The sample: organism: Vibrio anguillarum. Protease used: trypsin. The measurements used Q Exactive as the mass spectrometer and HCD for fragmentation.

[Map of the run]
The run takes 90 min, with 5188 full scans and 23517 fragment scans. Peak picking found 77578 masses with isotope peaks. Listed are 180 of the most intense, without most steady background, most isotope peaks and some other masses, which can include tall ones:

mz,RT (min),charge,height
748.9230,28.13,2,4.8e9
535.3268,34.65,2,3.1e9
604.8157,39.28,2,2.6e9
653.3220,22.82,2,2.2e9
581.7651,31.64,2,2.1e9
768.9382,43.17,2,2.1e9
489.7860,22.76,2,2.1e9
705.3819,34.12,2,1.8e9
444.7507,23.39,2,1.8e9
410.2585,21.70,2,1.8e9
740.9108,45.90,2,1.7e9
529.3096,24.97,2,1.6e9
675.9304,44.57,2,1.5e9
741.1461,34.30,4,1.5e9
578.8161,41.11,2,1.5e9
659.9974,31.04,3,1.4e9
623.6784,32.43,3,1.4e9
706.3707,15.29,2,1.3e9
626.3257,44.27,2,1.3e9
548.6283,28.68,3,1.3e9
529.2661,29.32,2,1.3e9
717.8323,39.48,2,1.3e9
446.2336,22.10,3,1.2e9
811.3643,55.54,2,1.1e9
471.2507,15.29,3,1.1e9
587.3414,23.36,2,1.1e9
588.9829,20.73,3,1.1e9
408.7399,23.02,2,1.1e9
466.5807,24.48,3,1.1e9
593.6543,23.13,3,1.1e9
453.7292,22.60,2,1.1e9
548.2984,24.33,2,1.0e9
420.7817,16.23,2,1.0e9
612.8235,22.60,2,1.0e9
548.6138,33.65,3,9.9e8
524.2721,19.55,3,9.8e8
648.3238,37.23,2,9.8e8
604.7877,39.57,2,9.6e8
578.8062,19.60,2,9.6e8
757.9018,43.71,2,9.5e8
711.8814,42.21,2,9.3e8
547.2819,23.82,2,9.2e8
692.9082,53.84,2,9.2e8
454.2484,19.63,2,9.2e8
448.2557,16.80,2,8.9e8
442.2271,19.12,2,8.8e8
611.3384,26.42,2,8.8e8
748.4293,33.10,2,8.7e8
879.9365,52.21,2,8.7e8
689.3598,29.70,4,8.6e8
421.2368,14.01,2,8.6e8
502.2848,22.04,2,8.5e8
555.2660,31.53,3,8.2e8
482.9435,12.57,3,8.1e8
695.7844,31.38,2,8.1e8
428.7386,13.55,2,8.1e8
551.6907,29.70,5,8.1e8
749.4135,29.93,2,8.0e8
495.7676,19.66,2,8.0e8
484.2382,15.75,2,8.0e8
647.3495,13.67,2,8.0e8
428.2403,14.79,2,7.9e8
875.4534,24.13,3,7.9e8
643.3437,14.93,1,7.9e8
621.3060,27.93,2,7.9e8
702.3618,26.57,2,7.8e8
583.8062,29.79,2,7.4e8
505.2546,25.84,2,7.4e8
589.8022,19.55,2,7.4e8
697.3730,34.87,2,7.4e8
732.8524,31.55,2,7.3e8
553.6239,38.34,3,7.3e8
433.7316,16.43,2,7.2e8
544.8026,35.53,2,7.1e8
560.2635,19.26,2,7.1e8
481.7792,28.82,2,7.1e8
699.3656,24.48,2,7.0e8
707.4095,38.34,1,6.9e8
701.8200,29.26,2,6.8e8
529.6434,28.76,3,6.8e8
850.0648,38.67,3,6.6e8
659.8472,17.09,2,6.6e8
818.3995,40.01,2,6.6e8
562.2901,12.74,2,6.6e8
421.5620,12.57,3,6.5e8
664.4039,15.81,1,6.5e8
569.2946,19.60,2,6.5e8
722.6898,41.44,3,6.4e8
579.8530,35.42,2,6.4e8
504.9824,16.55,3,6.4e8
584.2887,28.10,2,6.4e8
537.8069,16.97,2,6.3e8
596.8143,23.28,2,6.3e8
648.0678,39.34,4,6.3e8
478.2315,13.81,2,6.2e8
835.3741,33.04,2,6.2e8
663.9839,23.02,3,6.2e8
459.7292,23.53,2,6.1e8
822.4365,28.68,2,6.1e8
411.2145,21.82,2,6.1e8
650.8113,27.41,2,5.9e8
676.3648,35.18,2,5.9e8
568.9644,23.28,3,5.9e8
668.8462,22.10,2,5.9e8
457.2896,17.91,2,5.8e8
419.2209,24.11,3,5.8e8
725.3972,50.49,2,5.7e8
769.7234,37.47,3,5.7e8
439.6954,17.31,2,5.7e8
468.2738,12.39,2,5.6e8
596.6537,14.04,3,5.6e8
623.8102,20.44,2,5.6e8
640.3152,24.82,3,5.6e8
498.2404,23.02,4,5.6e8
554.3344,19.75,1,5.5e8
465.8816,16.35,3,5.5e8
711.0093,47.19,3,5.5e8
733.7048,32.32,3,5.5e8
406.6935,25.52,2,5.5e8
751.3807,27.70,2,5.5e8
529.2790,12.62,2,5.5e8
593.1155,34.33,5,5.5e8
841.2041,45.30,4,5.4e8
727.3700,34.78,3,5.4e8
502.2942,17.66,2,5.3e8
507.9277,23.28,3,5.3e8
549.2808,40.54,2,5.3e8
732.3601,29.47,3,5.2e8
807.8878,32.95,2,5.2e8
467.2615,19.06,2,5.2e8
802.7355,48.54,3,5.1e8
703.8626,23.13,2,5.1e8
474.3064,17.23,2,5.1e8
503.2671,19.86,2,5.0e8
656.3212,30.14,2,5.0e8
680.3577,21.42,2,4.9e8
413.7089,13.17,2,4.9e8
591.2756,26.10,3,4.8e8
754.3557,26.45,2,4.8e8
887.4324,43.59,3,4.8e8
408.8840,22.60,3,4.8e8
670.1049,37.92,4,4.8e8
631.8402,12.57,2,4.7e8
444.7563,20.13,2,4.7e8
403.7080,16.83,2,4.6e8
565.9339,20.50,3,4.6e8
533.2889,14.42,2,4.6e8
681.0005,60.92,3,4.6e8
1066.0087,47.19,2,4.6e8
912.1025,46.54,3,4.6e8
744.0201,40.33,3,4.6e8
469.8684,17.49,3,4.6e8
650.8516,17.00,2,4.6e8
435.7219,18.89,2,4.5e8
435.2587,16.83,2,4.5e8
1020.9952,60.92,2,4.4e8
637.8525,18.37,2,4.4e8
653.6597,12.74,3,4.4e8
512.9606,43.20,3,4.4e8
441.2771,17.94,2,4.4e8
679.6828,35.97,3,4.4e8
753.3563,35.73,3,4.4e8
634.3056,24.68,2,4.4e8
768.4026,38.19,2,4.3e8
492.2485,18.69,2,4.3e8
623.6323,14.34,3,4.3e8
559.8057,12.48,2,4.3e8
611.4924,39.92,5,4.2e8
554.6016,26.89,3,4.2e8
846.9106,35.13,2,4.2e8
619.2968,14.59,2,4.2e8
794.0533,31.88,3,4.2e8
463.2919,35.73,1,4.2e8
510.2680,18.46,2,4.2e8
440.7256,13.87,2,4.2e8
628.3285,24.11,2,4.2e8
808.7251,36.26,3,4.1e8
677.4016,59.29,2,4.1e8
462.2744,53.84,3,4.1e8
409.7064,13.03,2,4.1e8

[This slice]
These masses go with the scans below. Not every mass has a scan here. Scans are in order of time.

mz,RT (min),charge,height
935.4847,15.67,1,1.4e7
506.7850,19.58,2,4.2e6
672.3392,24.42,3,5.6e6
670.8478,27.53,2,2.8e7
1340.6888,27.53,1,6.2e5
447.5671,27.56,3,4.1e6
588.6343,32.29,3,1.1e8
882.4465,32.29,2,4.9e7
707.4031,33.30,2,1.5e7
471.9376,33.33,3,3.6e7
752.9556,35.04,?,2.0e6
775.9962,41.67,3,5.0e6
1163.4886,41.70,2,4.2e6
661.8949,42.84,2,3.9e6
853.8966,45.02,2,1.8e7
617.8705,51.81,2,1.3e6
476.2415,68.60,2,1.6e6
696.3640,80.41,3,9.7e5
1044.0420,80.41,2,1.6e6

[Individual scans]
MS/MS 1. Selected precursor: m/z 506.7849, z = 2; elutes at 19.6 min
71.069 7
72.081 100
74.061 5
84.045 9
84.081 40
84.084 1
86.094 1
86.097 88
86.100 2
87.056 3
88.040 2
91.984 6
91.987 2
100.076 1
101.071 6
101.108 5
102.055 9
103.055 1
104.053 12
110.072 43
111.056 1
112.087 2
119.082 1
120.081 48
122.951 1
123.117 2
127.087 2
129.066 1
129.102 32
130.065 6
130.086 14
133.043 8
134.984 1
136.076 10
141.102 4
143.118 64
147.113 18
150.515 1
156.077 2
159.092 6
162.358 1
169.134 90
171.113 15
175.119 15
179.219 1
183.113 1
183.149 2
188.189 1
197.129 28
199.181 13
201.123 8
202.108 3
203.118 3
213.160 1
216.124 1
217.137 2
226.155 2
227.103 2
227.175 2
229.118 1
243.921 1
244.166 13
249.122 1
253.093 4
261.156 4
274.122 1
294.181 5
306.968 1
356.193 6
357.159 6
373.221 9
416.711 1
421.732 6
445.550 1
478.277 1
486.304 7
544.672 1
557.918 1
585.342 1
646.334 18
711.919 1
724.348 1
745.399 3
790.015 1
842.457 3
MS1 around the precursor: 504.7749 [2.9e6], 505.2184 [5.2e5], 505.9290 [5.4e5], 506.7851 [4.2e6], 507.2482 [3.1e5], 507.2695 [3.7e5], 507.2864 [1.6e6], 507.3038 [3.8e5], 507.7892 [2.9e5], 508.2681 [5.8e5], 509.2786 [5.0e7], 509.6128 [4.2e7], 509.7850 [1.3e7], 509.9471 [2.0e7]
Candidate: AVPVC[Carbamidomethyl]LPTR - more likely than not
Ion assignments: y1+ +R at 175.119, y3+ +PT at 373.221, y4+ +L at 486.304, y5+ +C[Carbamidomethyl] at 646.334, y6+ +V at 745.399, y7+ +P at 842.457, y7++ at 421.732, b2+ +AV at 171.113, y3-NH3+ at 356.193, a2+ at 143.118, int. PVC[Carbamidomethyl] at 357.159, Imm-V at 72.081, Imm-T at 74.061, Imm-L/I at 86.097, Imm-R-NH3 at 112.087, Imm-C(cam) at 133.043

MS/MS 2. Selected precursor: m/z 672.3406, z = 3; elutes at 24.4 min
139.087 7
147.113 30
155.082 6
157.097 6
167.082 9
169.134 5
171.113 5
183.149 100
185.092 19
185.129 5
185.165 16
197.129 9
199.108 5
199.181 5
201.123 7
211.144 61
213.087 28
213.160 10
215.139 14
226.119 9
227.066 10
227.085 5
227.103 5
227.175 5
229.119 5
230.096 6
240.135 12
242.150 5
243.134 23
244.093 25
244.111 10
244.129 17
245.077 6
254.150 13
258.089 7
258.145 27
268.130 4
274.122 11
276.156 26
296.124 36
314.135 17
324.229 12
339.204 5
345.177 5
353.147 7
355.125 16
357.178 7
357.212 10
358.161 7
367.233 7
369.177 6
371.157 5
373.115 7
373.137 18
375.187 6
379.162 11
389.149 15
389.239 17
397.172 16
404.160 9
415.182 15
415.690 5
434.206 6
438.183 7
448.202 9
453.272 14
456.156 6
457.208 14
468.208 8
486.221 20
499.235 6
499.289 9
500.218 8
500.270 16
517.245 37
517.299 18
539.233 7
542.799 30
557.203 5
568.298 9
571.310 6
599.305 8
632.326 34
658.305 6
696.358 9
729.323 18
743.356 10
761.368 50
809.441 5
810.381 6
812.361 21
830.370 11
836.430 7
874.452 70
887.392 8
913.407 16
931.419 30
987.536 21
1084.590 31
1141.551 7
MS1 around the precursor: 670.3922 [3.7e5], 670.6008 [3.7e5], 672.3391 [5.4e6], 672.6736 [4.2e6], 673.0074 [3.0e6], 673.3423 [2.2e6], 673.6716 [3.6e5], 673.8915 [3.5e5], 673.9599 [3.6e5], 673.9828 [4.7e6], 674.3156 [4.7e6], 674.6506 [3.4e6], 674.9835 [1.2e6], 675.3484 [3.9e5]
Candidate: KDLC[Carbamidomethyl]PDTTPLLEDQIEK - almost certain
Ion assignments: y1+ +K at 147.113, y2+ +E at 276.156, y3+ +I at 389.239, y4+ +Q at 517.299, y5+ +D at 632.326, y6+ +E at 761.368, y7+ +L at 874.452, y8+ +L at 987.536, y9+ +P at 1084.590, y9++ at 542.799, b2+ +KD at 244.129, b3+ +L at 357.212, b4+ +C[Carbamidomethyl] at 517.245, b6+ +PD at 729.323, b7+ +T at 830.370, b7++ at 415.690, b8+ +T at 931.419, b10+ +PL at 1141.551, y2-H2O+ at 258.145, y4-H2O+ at 499.289, y4-NH3+ at 500.270, y6-H2O+ at 743.356, b2-H2O+ at 226.119, b2-NH3+ at 227.103, b3-H2O+ at 339.204, b4-H2O+ at 499.235, b4-NH3+ at 500.218, b7-H2O+ at 812.361, b8-H2O+ at 913.407, b8-H2O++ at 457.208, int. TP-CO at 171.113, int. PL-CO at 183.149, int. PD-CO at 185.092, int. TP at 199.108, int. LL-CO at 199.181, int. DL-CO at 201.123, int. PL at 211.144, int. PD at 213.087, int. LE-CO at 215.139, int. ED-H2O at 227.066, int. LL at 227.175, int. DL at 229.119, int. C[Carbamidomethyl]P-CO at 230.096, int. QI at 242.150, int. LE at 243.134, int. DQ at 244.093, int. ED at 245.077, int. C[Carbamidomethyl]P at 258.089, int. LC[Carbamidomethyl] at 274.122, int. PDT-H2O at 296.124, int. PDT at 314.135, int. PLL at 324.229, int. EDQ-H2O at 355.125, int. DQI at 357.178, int. LED at 358.161, int. C[Carbamidomethyl]PD at 373.115, int. EDQ at 373.137, int. DLC[Carbamidomethyl] at 389.149, int. PDTT at 415.182, int. PLLE at 453.272, int. LEDQ at 486.221, int. PLLED at 568.298, int. PLLEDQ at 696.358

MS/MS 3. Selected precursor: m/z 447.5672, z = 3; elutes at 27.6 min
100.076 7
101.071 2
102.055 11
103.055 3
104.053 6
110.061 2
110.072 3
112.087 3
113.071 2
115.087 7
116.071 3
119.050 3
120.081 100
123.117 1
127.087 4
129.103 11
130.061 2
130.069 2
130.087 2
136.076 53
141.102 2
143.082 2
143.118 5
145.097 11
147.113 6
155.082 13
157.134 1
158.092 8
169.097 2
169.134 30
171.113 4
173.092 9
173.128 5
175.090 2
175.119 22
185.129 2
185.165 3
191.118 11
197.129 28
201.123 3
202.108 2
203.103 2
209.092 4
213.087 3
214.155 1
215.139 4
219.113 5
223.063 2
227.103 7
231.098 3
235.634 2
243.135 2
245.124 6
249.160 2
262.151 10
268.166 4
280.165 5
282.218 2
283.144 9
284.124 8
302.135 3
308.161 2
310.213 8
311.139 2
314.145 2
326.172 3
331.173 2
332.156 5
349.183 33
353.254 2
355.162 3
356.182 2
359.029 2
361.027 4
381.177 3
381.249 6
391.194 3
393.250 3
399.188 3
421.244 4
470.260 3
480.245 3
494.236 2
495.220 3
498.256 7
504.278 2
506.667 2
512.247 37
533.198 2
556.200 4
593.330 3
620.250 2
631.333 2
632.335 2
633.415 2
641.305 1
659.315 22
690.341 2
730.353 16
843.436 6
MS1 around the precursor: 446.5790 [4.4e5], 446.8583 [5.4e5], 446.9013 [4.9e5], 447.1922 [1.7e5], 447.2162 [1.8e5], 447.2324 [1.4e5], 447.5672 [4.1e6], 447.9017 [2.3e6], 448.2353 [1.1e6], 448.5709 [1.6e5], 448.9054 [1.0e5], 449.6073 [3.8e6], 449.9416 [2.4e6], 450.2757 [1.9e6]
Candidate: ATEPVIAFYSSR - almost certain
Ion assignments: y1+ +R at 175.119, y2+ +S at 262.151, y3+ +S at 349.183, y4+ +Y at 512.247, y5+ +F at 659.315, y6+ +A at 730.353, y7+ +I at 843.436, b2+ +AT at 173.092, b3+ +E at 302.135, b4+ +P at 399.188, b5+ +V at 498.256, y1-NH3+ at 158.092, y2-NH3+ at 245.124, y3-H2O+ at 331.173, y3-NH3+ at 332.156, y4-H2O+ at 494.236, y4-NH3+ at 495.220, y5-H2O+ at 641.305, b2-H2O+ at 155.082, b3-H2O+ at 284.124, b4-H2O+ at 381.177, b5-H2O+ at 480.245, b6-H2O+ at 593.330, a2+ at 145.097, a5+ at 470.260, int. IA-CO at 157.134, int. PV-CO at 169.134, int. IA at 185.129, int. AF-CO at 191.118, int. PV at 197.129, int. TE-CO at 203.103, int. EP-H2O at 209.092, int. TE-H2O at 213.087, int. AF at 219.113, int. EP at 227.103, int. TE at 231.098, int. FY-CO at 283.144, int. EPV-H2O at 308.161, int. PVI at 310.213, int. FY at 311.139, int. EPV at 326.172, int. PVIA at 381.249, Imm-E at 102.055, Imm-R-NH3 at 112.087, Imm-F at 120.081, Imm-Y at 136.076

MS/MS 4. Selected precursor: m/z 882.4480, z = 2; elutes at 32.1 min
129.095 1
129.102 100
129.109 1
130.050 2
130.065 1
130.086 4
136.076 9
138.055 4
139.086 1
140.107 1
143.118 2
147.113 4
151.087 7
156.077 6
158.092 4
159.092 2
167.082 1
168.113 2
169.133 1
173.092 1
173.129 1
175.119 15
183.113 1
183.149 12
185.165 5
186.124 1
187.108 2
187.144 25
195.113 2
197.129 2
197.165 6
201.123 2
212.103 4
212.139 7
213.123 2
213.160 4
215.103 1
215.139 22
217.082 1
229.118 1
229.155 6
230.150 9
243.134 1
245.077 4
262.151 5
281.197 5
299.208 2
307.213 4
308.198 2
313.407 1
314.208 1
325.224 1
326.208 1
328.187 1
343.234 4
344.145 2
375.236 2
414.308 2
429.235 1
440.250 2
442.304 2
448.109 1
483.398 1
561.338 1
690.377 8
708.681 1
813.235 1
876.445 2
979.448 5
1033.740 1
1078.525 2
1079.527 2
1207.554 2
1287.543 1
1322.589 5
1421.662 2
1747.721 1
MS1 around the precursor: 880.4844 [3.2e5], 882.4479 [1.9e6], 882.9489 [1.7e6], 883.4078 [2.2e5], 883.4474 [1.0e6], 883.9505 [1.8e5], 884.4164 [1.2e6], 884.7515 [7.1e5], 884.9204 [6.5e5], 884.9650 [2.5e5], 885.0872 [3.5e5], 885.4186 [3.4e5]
Candidate: KTLVDEVCADESVLSR - almost certain
Ion assignments: y1+ +R at 175.119, y2+ +S at 262.151, y3+ +L at 375.236, y5+ +SV at 561.338, y6+ +E at 690.377, y8+ +AD at 876.445, y9+ +C at 979.448, y10+ +V at 1078.525, y11+ +E at 1207.554, y12+ +D at 1322.589, y13+ +V at 1421.662, b2+ +KT at 230.150, b3+ +L at 343.234, b4+ +V at 442.304, y1-NH3+ at 158.092, b2-H2O+ at 212.139, b2-NH3+ at 213.123, b3-H2O+ at 325.224, b3-NH3+ at 326.208, a4+ at 414.308, int. TLV at 314.208, int. LVD at 328.187, int. VDE at 344.145, int. TLVD at 429.235, y10+ 13C at 1079.527

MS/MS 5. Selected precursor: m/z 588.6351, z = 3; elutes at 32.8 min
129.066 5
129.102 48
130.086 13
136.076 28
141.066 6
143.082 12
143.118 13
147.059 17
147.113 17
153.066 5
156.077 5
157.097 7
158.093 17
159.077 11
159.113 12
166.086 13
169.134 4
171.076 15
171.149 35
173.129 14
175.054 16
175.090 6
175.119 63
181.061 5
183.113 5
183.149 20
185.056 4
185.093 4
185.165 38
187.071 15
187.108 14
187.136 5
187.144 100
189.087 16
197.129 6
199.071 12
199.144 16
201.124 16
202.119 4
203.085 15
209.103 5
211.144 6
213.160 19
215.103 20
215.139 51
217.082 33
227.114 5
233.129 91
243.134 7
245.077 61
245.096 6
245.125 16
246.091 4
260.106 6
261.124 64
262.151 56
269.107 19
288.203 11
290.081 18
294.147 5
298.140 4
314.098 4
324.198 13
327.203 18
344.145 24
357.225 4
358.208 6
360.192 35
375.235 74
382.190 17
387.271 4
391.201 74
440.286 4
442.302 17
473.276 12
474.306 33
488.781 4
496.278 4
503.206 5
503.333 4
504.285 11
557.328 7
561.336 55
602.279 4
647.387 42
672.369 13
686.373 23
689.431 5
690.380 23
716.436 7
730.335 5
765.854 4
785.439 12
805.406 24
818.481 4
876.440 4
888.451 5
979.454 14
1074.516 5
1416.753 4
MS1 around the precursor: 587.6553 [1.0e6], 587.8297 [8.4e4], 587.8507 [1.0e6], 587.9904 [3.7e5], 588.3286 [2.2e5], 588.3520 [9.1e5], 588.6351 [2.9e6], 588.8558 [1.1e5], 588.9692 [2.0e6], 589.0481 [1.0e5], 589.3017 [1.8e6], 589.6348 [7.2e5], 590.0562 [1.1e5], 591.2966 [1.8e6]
Same neutral mass as scan 4, in a different charge state. Recurring here: that scan's b4+, y1+, y2+, y3+, y5+, y6+, y8+ and y9+.
Candidate: KTLVDEVCADESVLSR - almost certain
Ion assignments: y1+ +R at 175.119, y2+ +S at 262.151, y3+ +L at 375.235, y4+ +V at 474.306, y5+ +S at 561.336, y6+ +E at 690.380, y7+ +D at 805.406, y8+ +A at 876.440, y9+ +C at 979.454, b4+ at 442.302, b5+ +D at 557.328, b6+ +E at 686.373, b7+ +V at 785.439, b8+ +C at 888.451, b10+ +AD at 1074.516, b11++ +E at 602.279, y1-NH3+ at 158.093, y2-NH3+ at 245.125, y3-H2O+ at 357.225, y3-NH3+ at 358.208, y6-H2O+ at 672.369, int. CAD at 290.081, int. VDE at 344.145

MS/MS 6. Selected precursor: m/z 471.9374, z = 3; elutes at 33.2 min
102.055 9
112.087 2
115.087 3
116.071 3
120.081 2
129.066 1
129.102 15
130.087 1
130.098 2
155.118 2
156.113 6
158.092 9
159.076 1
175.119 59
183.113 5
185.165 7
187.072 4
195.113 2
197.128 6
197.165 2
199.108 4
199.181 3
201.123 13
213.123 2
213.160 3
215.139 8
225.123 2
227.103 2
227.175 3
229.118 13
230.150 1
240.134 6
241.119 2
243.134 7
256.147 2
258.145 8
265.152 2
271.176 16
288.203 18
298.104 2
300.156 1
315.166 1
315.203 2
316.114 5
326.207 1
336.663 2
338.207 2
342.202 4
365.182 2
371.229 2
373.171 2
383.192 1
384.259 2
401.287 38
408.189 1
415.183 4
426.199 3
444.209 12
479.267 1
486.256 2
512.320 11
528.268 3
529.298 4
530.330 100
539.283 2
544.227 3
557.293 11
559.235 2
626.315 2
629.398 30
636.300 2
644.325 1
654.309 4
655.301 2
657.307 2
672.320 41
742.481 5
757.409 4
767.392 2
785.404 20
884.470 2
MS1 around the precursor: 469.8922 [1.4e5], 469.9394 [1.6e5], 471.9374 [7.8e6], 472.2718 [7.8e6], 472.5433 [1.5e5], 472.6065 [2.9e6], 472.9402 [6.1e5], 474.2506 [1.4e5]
Candidate: KEGEIDLVEILR - almost certain
Ion assignments: y1+ +R at 175.119, y2+ +L at 288.203, y3+ +I at 401.287, y4+ +E at 530.330, y5+ +V at 629.398, y5++ at 315.203, y6+ +L at 742.481, b2+ +KE at 258.145, b3+ +G at 315.166, b4+ +E at 444.209, b5+ +I at 557.293, b6+ +D at 672.320, b6++ at 336.663, b7+ +L at 785.404, b8+ +V at 884.470, y1-NH3+ at 158.092, y2-NH3+ at 271.176, y3-NH3+ at 384.259, y4-H2O+ at 512.320, b2-H2O+ at 240.134, b2-NH3+ at 241.119, b4-H2O+ at 426.199, b5-H2O+ at 539.283, b6-H2O+ at 654.309, b7-H2O+ at 767.392, a2+ at 230.150, a5+ at 529.298, a6+ at 644.325, a7+ at 757.409, int. EG-CO at 159.076, int. LV-CO at 185.165, int. EG at 187.072, int. IL-CO at 199.181, int. ID-CO at 201.123, int. LV at 213.160, int. EI-CO at 215.139, int. EI-H2O at 225.123, int. IL at 227.175, int. ID at 229.118, int. EI at 243.134, int. EGE-H2O at 298.104, int. GEI at 300.156, int. EGE at 316.114, int. IDL at 342.202, int. GEID at 415.183, Imm-E at 102.055, Imm-R-NH3 at 112.087

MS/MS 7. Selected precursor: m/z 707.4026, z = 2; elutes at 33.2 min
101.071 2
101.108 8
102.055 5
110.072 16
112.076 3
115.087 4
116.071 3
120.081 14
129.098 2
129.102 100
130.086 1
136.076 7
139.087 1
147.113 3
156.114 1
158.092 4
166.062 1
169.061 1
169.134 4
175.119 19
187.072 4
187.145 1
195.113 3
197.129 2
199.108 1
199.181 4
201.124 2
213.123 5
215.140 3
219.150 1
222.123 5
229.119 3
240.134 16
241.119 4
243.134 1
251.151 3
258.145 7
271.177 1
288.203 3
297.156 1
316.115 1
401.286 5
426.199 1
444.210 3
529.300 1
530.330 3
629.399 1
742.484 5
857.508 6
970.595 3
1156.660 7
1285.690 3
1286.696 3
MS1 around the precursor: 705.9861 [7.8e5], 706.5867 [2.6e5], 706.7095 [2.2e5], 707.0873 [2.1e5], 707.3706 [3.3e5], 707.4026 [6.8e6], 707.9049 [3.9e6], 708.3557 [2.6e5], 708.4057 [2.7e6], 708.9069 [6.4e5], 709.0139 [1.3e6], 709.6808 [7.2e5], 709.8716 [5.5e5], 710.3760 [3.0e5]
The same neutral mass as scan 6, at another charge and at about the same time. Recurring here: scan 6's b2+, b4+, y1+, y2+, y3+, y4+, y5+ and y6+.
Candidate: KEGEIDLVEILR - almost certain
Ion assignments: y1+ +R at 175.119, y2+ +L at 288.203, y3+ +I at 401.286, y4+ +E at 530.330, y5+ +V at 629.399, y6+ +L at 742.484, y7+ +D at 857.508, y8+ +I at 970.595, y10+ +GE at 1156.660, y11+ +E at 1285.690, b2+ +KE at 258.145, b4+ +GE at 444.210, y1-NH3+ at 158.092, y2-NH3+ at 271.177, b2-H2O+ at 240.134, b2-NH3+ at 241.119, b3-H2O+ at 297.156, b4-H2O+ at 426.199, a1+ at 101.108, int. EGE at 316.115, Imm-E at 102.055, y11+ 13C at 1286.696

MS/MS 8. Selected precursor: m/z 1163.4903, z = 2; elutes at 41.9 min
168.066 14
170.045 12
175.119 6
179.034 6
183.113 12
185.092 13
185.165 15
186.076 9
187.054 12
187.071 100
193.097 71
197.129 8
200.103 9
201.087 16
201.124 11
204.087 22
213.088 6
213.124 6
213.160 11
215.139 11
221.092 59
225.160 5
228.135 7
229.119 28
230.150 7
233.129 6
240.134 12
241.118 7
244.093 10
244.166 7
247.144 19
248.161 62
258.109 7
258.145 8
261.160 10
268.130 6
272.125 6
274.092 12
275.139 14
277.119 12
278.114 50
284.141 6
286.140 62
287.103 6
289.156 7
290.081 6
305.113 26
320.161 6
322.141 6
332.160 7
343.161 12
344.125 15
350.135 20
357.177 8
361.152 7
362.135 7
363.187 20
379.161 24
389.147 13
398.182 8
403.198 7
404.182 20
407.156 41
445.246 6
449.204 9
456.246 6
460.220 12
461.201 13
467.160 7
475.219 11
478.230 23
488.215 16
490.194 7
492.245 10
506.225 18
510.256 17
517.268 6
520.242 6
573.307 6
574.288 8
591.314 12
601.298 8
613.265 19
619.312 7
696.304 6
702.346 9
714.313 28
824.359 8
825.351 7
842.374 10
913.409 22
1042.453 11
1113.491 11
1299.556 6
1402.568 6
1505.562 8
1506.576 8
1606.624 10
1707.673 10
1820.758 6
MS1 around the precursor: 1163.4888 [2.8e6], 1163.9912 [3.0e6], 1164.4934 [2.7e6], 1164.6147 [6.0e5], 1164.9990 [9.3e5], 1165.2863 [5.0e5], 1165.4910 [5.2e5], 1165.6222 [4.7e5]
Candidate: GYGEVLTTCCGEAEAQTCFDTK - almost certain
Ion assignments: y2+ +TK at 248.161, y3+ +D at 363.187, y4+ +F at 510.256, y5+ +C at 613.265, y6+ +T at 714.313, y7+ +Q at 842.374, y8+ +A at 913.409, y9+ +E at 1042.453, y10+ +A at 1113.491, y12+ +GE at 1299.556, y13+ +C at 1402.568, y14+ +C at 1505.562, y15+ +T at 1606.624, y16+ +T at 1707.673, y17+ +L at 1820.758, b2+ +GY at 221.092, b3+ +G at 278.114, b4+ +E at 407.156, b5+ +V at 506.225, b6+ +L at 619.312, y2-H2O+ at 230.150, y4-H2O+ at 492.245, y6-H2O+ at 696.304, y7-H2O+ at 824.359, y7-NH3+ at 825.351, b4-H2O+ at 389.147, b5-H2O+ at 488.215, b6-H2O+ at 601.298, b7-H2O+ at 702.346, a2+ at 193.097, a4+ at 379.161, a5+ at 478.230, a6+ at 591.314, int. GEA at 258.109, int. GEV-H2O at 268.130, int. AEA at 272.125, int. GEV at 286.140, int. CGE at 290.081, int. YGE at 350.135, int. YGEV at 449.204, int. TCFD at 467.160, y14+ 13C at 1506.576

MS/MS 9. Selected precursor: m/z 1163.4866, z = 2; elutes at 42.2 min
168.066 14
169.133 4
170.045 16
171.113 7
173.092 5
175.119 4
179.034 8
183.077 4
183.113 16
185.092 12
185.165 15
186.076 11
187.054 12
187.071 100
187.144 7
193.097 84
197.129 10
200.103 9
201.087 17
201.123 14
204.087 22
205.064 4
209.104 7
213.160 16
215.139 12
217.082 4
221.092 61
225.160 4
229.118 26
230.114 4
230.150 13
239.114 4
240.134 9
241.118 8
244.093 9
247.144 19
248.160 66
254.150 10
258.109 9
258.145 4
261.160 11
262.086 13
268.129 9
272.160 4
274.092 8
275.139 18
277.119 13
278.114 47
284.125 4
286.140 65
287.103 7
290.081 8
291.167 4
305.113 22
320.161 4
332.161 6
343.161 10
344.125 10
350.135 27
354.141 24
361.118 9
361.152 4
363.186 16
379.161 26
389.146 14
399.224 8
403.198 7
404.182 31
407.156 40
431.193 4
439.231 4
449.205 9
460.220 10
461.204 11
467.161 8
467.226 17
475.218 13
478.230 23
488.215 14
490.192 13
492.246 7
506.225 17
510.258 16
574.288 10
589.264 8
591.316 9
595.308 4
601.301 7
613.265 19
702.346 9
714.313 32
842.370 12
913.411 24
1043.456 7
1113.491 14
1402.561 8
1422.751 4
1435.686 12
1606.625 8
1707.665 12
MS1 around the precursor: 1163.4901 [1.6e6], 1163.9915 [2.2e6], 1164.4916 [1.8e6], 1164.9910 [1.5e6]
The same precursor as scan 8 and at about the same time. The peaks in common include scan 8's y5+, y6+, y7+, y8+, y10+, y13+, y15+ and y16+.
Candidate: GYGEVLTTCCGEAEAQTCFDTK - almost certain
Ion assignments: y2+ +TK at 248.160, y3+ +D at 363.186, y4+ +F at 510.258, y5+ +C at 613.265, y6+ +T at 714.313, y7+ +Q at 842.370, y8+ +A at 913.411, y10+ +AE at 1113.491, y13+ +CGE at 1402.561, y15+ +TC at 1606.625, y16+ +T at 1707.665, b2+ +GY at 221.092, b3+ +G at 278.114, b4+ +E at 407.156, b5+ +V at 506.225, y2-H2O+ at 230.150, y4-H2O+ at 492.246, b4-H2O+ at 389.146, b5-H2O+ at 488.215, b6-H2O+ at 601.301, b7-H2O+ at 702.346, a2+ at 193.097, a4+ at 379.161, a5+ at 478.230, int. GEA at 258.109, int. GEV-H2O at 268.129, int. GEV at 286.140, int. CGE at 290.081, int. YGE at 350.135, int. CGEA at 361.118, int. GEVL at 399.224, int. YGEV at 449.205, int. TCFD at 467.161

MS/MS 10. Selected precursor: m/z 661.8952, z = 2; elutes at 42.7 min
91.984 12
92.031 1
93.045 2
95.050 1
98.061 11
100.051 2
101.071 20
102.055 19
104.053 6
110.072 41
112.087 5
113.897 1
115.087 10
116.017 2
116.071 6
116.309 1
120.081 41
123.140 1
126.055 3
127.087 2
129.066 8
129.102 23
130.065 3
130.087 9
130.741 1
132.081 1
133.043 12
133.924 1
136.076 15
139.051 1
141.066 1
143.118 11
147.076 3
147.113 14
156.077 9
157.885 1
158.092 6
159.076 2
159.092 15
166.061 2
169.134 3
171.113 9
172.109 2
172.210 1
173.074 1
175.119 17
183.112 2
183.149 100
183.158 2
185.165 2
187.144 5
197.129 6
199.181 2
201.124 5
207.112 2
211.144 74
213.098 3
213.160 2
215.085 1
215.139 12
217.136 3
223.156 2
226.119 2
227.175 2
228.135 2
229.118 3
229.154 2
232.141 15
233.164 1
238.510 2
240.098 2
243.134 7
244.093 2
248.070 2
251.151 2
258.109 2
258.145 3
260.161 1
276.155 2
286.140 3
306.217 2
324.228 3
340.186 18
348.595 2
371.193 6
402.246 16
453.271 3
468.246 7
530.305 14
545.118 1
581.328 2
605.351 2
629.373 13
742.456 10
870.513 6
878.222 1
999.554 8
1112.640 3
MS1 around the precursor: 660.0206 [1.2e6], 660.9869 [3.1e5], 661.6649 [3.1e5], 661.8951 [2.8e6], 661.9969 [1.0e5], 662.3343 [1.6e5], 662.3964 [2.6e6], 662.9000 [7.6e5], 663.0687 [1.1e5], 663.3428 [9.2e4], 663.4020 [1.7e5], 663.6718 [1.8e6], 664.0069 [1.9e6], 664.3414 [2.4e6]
Candidate: LPLEQLVQGLGR - almost certain
Ion assignments: y1+ +R at 175.119, y2+ +G at 232.141, y4+ +GL at 402.246, y5+ +Q at 530.305, y6+ +V at 629.373, y7+ +L at 742.456, y8+ +Q at 870.513, y9+ +E at 999.554, y10+ +L at 1112.640, y11++ +P at 605.351, b2+ +LP at 211.144, b3+ +L at 324.228, b4+ +E at 453.271, b5+ +Q at 581.328, y1-NH3+ at 158.092, b3-H2O+ at 306.217, a2+ at 183.149, int. GLG at 228.135, int. PLE at 340.186, int. LEQ at 371.193, int. PLEQ at 468.246, Imm-Q at 101.071, Imm-E at 102.055, Imm-R-NH3 at 112.087

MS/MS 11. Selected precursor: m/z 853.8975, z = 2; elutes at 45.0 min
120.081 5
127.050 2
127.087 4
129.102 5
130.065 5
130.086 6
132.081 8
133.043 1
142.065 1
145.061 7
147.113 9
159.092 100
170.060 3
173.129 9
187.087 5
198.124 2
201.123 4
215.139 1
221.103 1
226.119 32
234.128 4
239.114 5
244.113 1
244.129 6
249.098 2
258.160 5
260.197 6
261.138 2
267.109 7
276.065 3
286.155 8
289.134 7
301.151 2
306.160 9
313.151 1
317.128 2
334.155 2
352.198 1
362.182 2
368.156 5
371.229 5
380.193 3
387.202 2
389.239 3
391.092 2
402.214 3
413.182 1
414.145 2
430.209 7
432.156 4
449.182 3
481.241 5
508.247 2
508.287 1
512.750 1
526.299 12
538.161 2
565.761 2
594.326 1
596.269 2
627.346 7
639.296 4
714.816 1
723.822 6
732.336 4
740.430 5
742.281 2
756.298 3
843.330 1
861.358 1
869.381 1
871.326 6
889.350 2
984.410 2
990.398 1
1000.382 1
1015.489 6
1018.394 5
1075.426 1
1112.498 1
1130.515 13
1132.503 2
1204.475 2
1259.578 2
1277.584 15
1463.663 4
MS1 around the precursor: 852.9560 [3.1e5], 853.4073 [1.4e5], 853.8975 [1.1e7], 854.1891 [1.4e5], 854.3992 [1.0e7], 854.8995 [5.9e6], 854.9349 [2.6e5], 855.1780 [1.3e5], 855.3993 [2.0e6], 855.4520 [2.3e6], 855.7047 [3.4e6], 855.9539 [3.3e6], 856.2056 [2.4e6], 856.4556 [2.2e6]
Candidate: [Carbamyl]-TVWFDC[Carbamidomethyl]DLTHEIK - highly likely
Ion assignments: y1+ +K at 147.113, y2+ +I at 260.197, y3+ +E at 389.239, y4+ +H at 526.299, y5+ +T at 627.346, y6+ +L at 740.430, y8+ +C[Carbamidomethyl]D at 1015.489, y8++ at 508.247, y9+ +D at 1130.515, y9++ at 565.761, y10+ +F at 1277.584, y10++ at 639.296, y11+ +W at 1463.663, y11++ at 732.336, b1+ +[Carbamyl]-T at 145.061, b2+ +V at 244.129, b3+ +W at 430.209, y1-H2O+ at 129.102, y1-NH3+ at 130.086, y3-H2O+ at 371.229, y4-H2O+ at 508.287, y9-H2O+ at 1112.498, y10-H2O+ at 1259.578, y11-NH3++ at 723.822, b2-H2O+ at 226.119, a3+ at 402.214, int. LT at 215.139, int. TH-H2O at 221.103, int. TH at 239.114, int. HE-H2O at 249.098, int. VW-CO at 258.160, int. HE at 267.109, int. DC[Carbamidomethyl] at 276.065, int. VW at 286.155, int. WF-CO at 306.160, int. WF at 334.155, int. LTH at 352.198, int. HEI-H2O at 362.182, int. THE at 368.156, int. HEI at 380.193, int. DC[Carbamidomethyl]D at 391.092, int. WFD at 449.182, int. LTHE at 481.241, int. FDC[Carbamidomethyl]D at 538.161, Imm-F at 120.081, Imm-C(cam) at 133.043, Imm-W at 159.092

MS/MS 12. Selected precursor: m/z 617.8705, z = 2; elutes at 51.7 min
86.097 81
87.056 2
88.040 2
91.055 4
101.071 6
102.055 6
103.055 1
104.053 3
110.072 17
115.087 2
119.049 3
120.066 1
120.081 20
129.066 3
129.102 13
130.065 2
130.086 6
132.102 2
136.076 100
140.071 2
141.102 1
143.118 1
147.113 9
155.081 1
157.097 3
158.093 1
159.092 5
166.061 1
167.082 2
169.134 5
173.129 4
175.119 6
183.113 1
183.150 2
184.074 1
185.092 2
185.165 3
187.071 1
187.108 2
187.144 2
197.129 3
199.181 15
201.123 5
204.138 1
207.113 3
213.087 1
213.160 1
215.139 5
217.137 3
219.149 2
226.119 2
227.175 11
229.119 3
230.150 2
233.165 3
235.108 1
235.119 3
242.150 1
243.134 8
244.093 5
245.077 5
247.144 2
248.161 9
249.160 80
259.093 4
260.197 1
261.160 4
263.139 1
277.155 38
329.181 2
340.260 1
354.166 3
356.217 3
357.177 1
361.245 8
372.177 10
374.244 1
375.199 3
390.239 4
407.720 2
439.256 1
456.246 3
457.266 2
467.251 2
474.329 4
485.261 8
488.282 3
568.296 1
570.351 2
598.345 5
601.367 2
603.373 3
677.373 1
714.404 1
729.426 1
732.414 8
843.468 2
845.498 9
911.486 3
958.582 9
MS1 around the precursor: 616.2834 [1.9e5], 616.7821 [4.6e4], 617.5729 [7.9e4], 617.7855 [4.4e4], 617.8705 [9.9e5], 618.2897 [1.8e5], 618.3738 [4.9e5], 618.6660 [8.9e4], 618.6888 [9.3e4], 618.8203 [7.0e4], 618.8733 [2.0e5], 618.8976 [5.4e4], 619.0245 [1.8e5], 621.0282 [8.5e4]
Candidate: YLLLEELLTK - about even; else YILLEELLTK - about even
Ion assignments (top candidate): y1+ +K at 147.113, y2+ +T at 248.161, y3+ +L at 361.245, y4+ +L at 474.329, y5+ +E at 603.373, y6+ +E at 732.414, y7+ +L at 845.498, y8+ +L at 958.582, b2+ +YL at 277.155, b3+ +L at 390.239, y1-H2O+ at 129.102, y1-NH3+ at 130.086, y2-H2O+ at 230.150, y6-H2O+ at 714.404, a2+ at 249.160, int. LT-CO at 187.144, int. LT-H2O at 197.129, int. LL-CO at 199.181, int. LT at 215.139, int. LL at 227.175, int. LE at 243.134, int. EE at 259.093, int. LLL at 340.260, int. LEE-H2O at 354.166, int. LLE at 356.217, int. LEE at 372.177, int. ELLT at 457.266, int. LLEE at 485.261, Imm-L/I at 86.097, Imm-E at 102.055, Imm-Y at 136.076

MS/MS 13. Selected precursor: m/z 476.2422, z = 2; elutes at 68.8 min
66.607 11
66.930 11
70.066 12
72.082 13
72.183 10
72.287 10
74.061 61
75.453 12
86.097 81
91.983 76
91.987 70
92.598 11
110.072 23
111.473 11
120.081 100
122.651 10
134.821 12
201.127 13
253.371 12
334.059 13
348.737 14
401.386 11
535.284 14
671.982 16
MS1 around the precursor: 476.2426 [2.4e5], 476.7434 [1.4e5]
Candidate: VTDTSRSSV - about even
Ion assignments: y5+ at 535.284, b2+ +VT at 201.127, Imm-V at 72.082, Imm-T at 74.061

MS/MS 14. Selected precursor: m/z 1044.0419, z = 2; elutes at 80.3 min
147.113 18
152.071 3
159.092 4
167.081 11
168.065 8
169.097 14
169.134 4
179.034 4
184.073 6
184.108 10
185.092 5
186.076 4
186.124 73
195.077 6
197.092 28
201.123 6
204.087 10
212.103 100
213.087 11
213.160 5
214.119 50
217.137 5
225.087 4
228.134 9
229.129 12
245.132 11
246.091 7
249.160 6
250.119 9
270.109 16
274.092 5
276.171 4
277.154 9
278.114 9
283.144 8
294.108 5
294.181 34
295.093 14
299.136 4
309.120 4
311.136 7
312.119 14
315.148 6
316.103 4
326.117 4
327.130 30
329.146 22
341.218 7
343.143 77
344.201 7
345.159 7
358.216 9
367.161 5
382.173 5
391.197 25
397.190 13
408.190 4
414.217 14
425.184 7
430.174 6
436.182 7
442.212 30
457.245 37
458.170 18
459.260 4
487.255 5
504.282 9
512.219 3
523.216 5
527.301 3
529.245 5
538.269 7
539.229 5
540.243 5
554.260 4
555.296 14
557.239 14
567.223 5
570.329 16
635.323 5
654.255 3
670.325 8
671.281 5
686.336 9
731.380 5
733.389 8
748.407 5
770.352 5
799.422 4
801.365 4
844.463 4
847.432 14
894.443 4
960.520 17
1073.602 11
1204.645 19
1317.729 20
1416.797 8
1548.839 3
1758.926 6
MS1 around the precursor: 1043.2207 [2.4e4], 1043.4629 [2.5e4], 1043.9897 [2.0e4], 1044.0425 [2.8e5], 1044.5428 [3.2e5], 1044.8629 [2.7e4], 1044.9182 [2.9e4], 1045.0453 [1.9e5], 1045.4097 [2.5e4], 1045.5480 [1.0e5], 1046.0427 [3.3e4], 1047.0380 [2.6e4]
Candidate: NVDPNMVLMLLNYLYFK - almost certain
Ion assignments: y1+ +K at 147.113, y2+ +F at 294.181, y3+ +Y at 457.245, y4+ +L at 570.329, y5+ +Y at 733.389, y6+ +N at 847.432, y7+ +L at 960.520, y8+ +L at 1073.602, y9+ +M at 1204.645, y10+ +L at 1317.729, y11+ +V at 1416.797, y14+ +PNM at 1758.926, b2+ +NV at 214.119, b3+ +D at 329.146, b5+ +PN at 540.243, b6+ +M at 671.281, b7+ +V at 770.352, y2-H2O+ at 276.171, y2-NH3+ at 277.154, b2-NH3+ at 197.092, b3-H2O+ at 311.136, b3-NH3+ at 312.119, b4-H2O+ at 408.190, b5-NH3+ at 523.216, b6-NH3+ at 654.255, a2+ at 186.124, int. DPN at 327.130, int. LLN at 341.218, int. PNM at 343.143, int. MVL at 344.201, int. NMV at 345.159, int. LML at 358.216, int. LNY at 391.197, int. PNMV at 442.212, int. DPNM at 458.170, int. LLNY at 504.282, int. NYLY at 554.260, int. PNMVL at 555.296, int. PNMVLM at 686.336

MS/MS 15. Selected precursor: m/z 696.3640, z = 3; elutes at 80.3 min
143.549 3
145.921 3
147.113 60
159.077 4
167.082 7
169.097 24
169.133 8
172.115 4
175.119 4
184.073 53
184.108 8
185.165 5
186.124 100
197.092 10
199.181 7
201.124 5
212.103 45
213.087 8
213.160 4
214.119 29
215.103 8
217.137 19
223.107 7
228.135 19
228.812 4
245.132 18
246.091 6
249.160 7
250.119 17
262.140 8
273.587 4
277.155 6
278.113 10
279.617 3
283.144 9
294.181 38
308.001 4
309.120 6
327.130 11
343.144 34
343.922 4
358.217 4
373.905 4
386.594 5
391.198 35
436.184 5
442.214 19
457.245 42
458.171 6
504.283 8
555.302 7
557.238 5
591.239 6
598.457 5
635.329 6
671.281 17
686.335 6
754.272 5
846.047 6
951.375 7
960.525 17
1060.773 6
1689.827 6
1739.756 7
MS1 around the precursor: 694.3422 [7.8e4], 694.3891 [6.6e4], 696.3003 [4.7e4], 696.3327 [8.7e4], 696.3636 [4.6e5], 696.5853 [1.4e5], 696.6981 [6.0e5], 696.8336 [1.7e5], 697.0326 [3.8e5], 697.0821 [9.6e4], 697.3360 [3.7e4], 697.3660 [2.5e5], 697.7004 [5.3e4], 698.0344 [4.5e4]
The same neutral mass as scan 14, at another charge and at about the same time. Recurring here: that scan's b2+, b6+, y1+, y2+, y3+ and y7+.
Candidate: NVDPNMVLMLLNYLYFK - highly likely
Ion assignments: y1+ +K at 147.113, y2+ +F at 294.181, y3+ +Y at 457.245, y7+ at 960.525, b2+ +NV at 214.119, b6+ at 671.281, y2-NH3+ at 277.155, b2-NH3+ at 197.092, a2+ at 186.124, int. DPN at 327.130, int. PNM at 343.144, int. LML at 358.217, int. LNY at 391.198, int. PNMV at 442.214, int. DPNM at 458.171, int. LLNY at 504.283, int. PNMVLM at 686.335

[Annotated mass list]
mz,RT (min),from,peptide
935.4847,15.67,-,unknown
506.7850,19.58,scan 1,AVPVC[Carbamidomethyl]LPTR (uncertain)
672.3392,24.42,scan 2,KDLC[Carbamidomethyl]PDTTPLLEDQIEK
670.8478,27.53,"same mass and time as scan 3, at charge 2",ATEPVIAFYSSR
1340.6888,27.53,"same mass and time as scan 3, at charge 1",ATEPVIAFYSSR
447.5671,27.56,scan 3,ATEPVIAFYSSR
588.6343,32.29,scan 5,KTLVDEVCADESVLSR
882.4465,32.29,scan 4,KTLVDEVCADESVLSR
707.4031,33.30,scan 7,KEGEIDLVEILR
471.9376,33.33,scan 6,KEGEIDLVEILR
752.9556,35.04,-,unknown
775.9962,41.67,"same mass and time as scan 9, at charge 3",GYGEVLTTCCGEAEAQTCFDTK
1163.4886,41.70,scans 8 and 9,GYGEVLTTCCGEAEAQTCFDTK
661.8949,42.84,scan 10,LPLEQLVQGLGR
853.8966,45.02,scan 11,[Carbamyl]-TVWFDC[Carbamidomethyl]DLTHEIK
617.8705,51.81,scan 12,YLLLEELLTK (I or L uncertain)
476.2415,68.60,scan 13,VTDTSRSSV (uncertain)
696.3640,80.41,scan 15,NVDPNMVLMLLNYLYFK
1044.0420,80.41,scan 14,NVDPNMVLMLLNYLYFK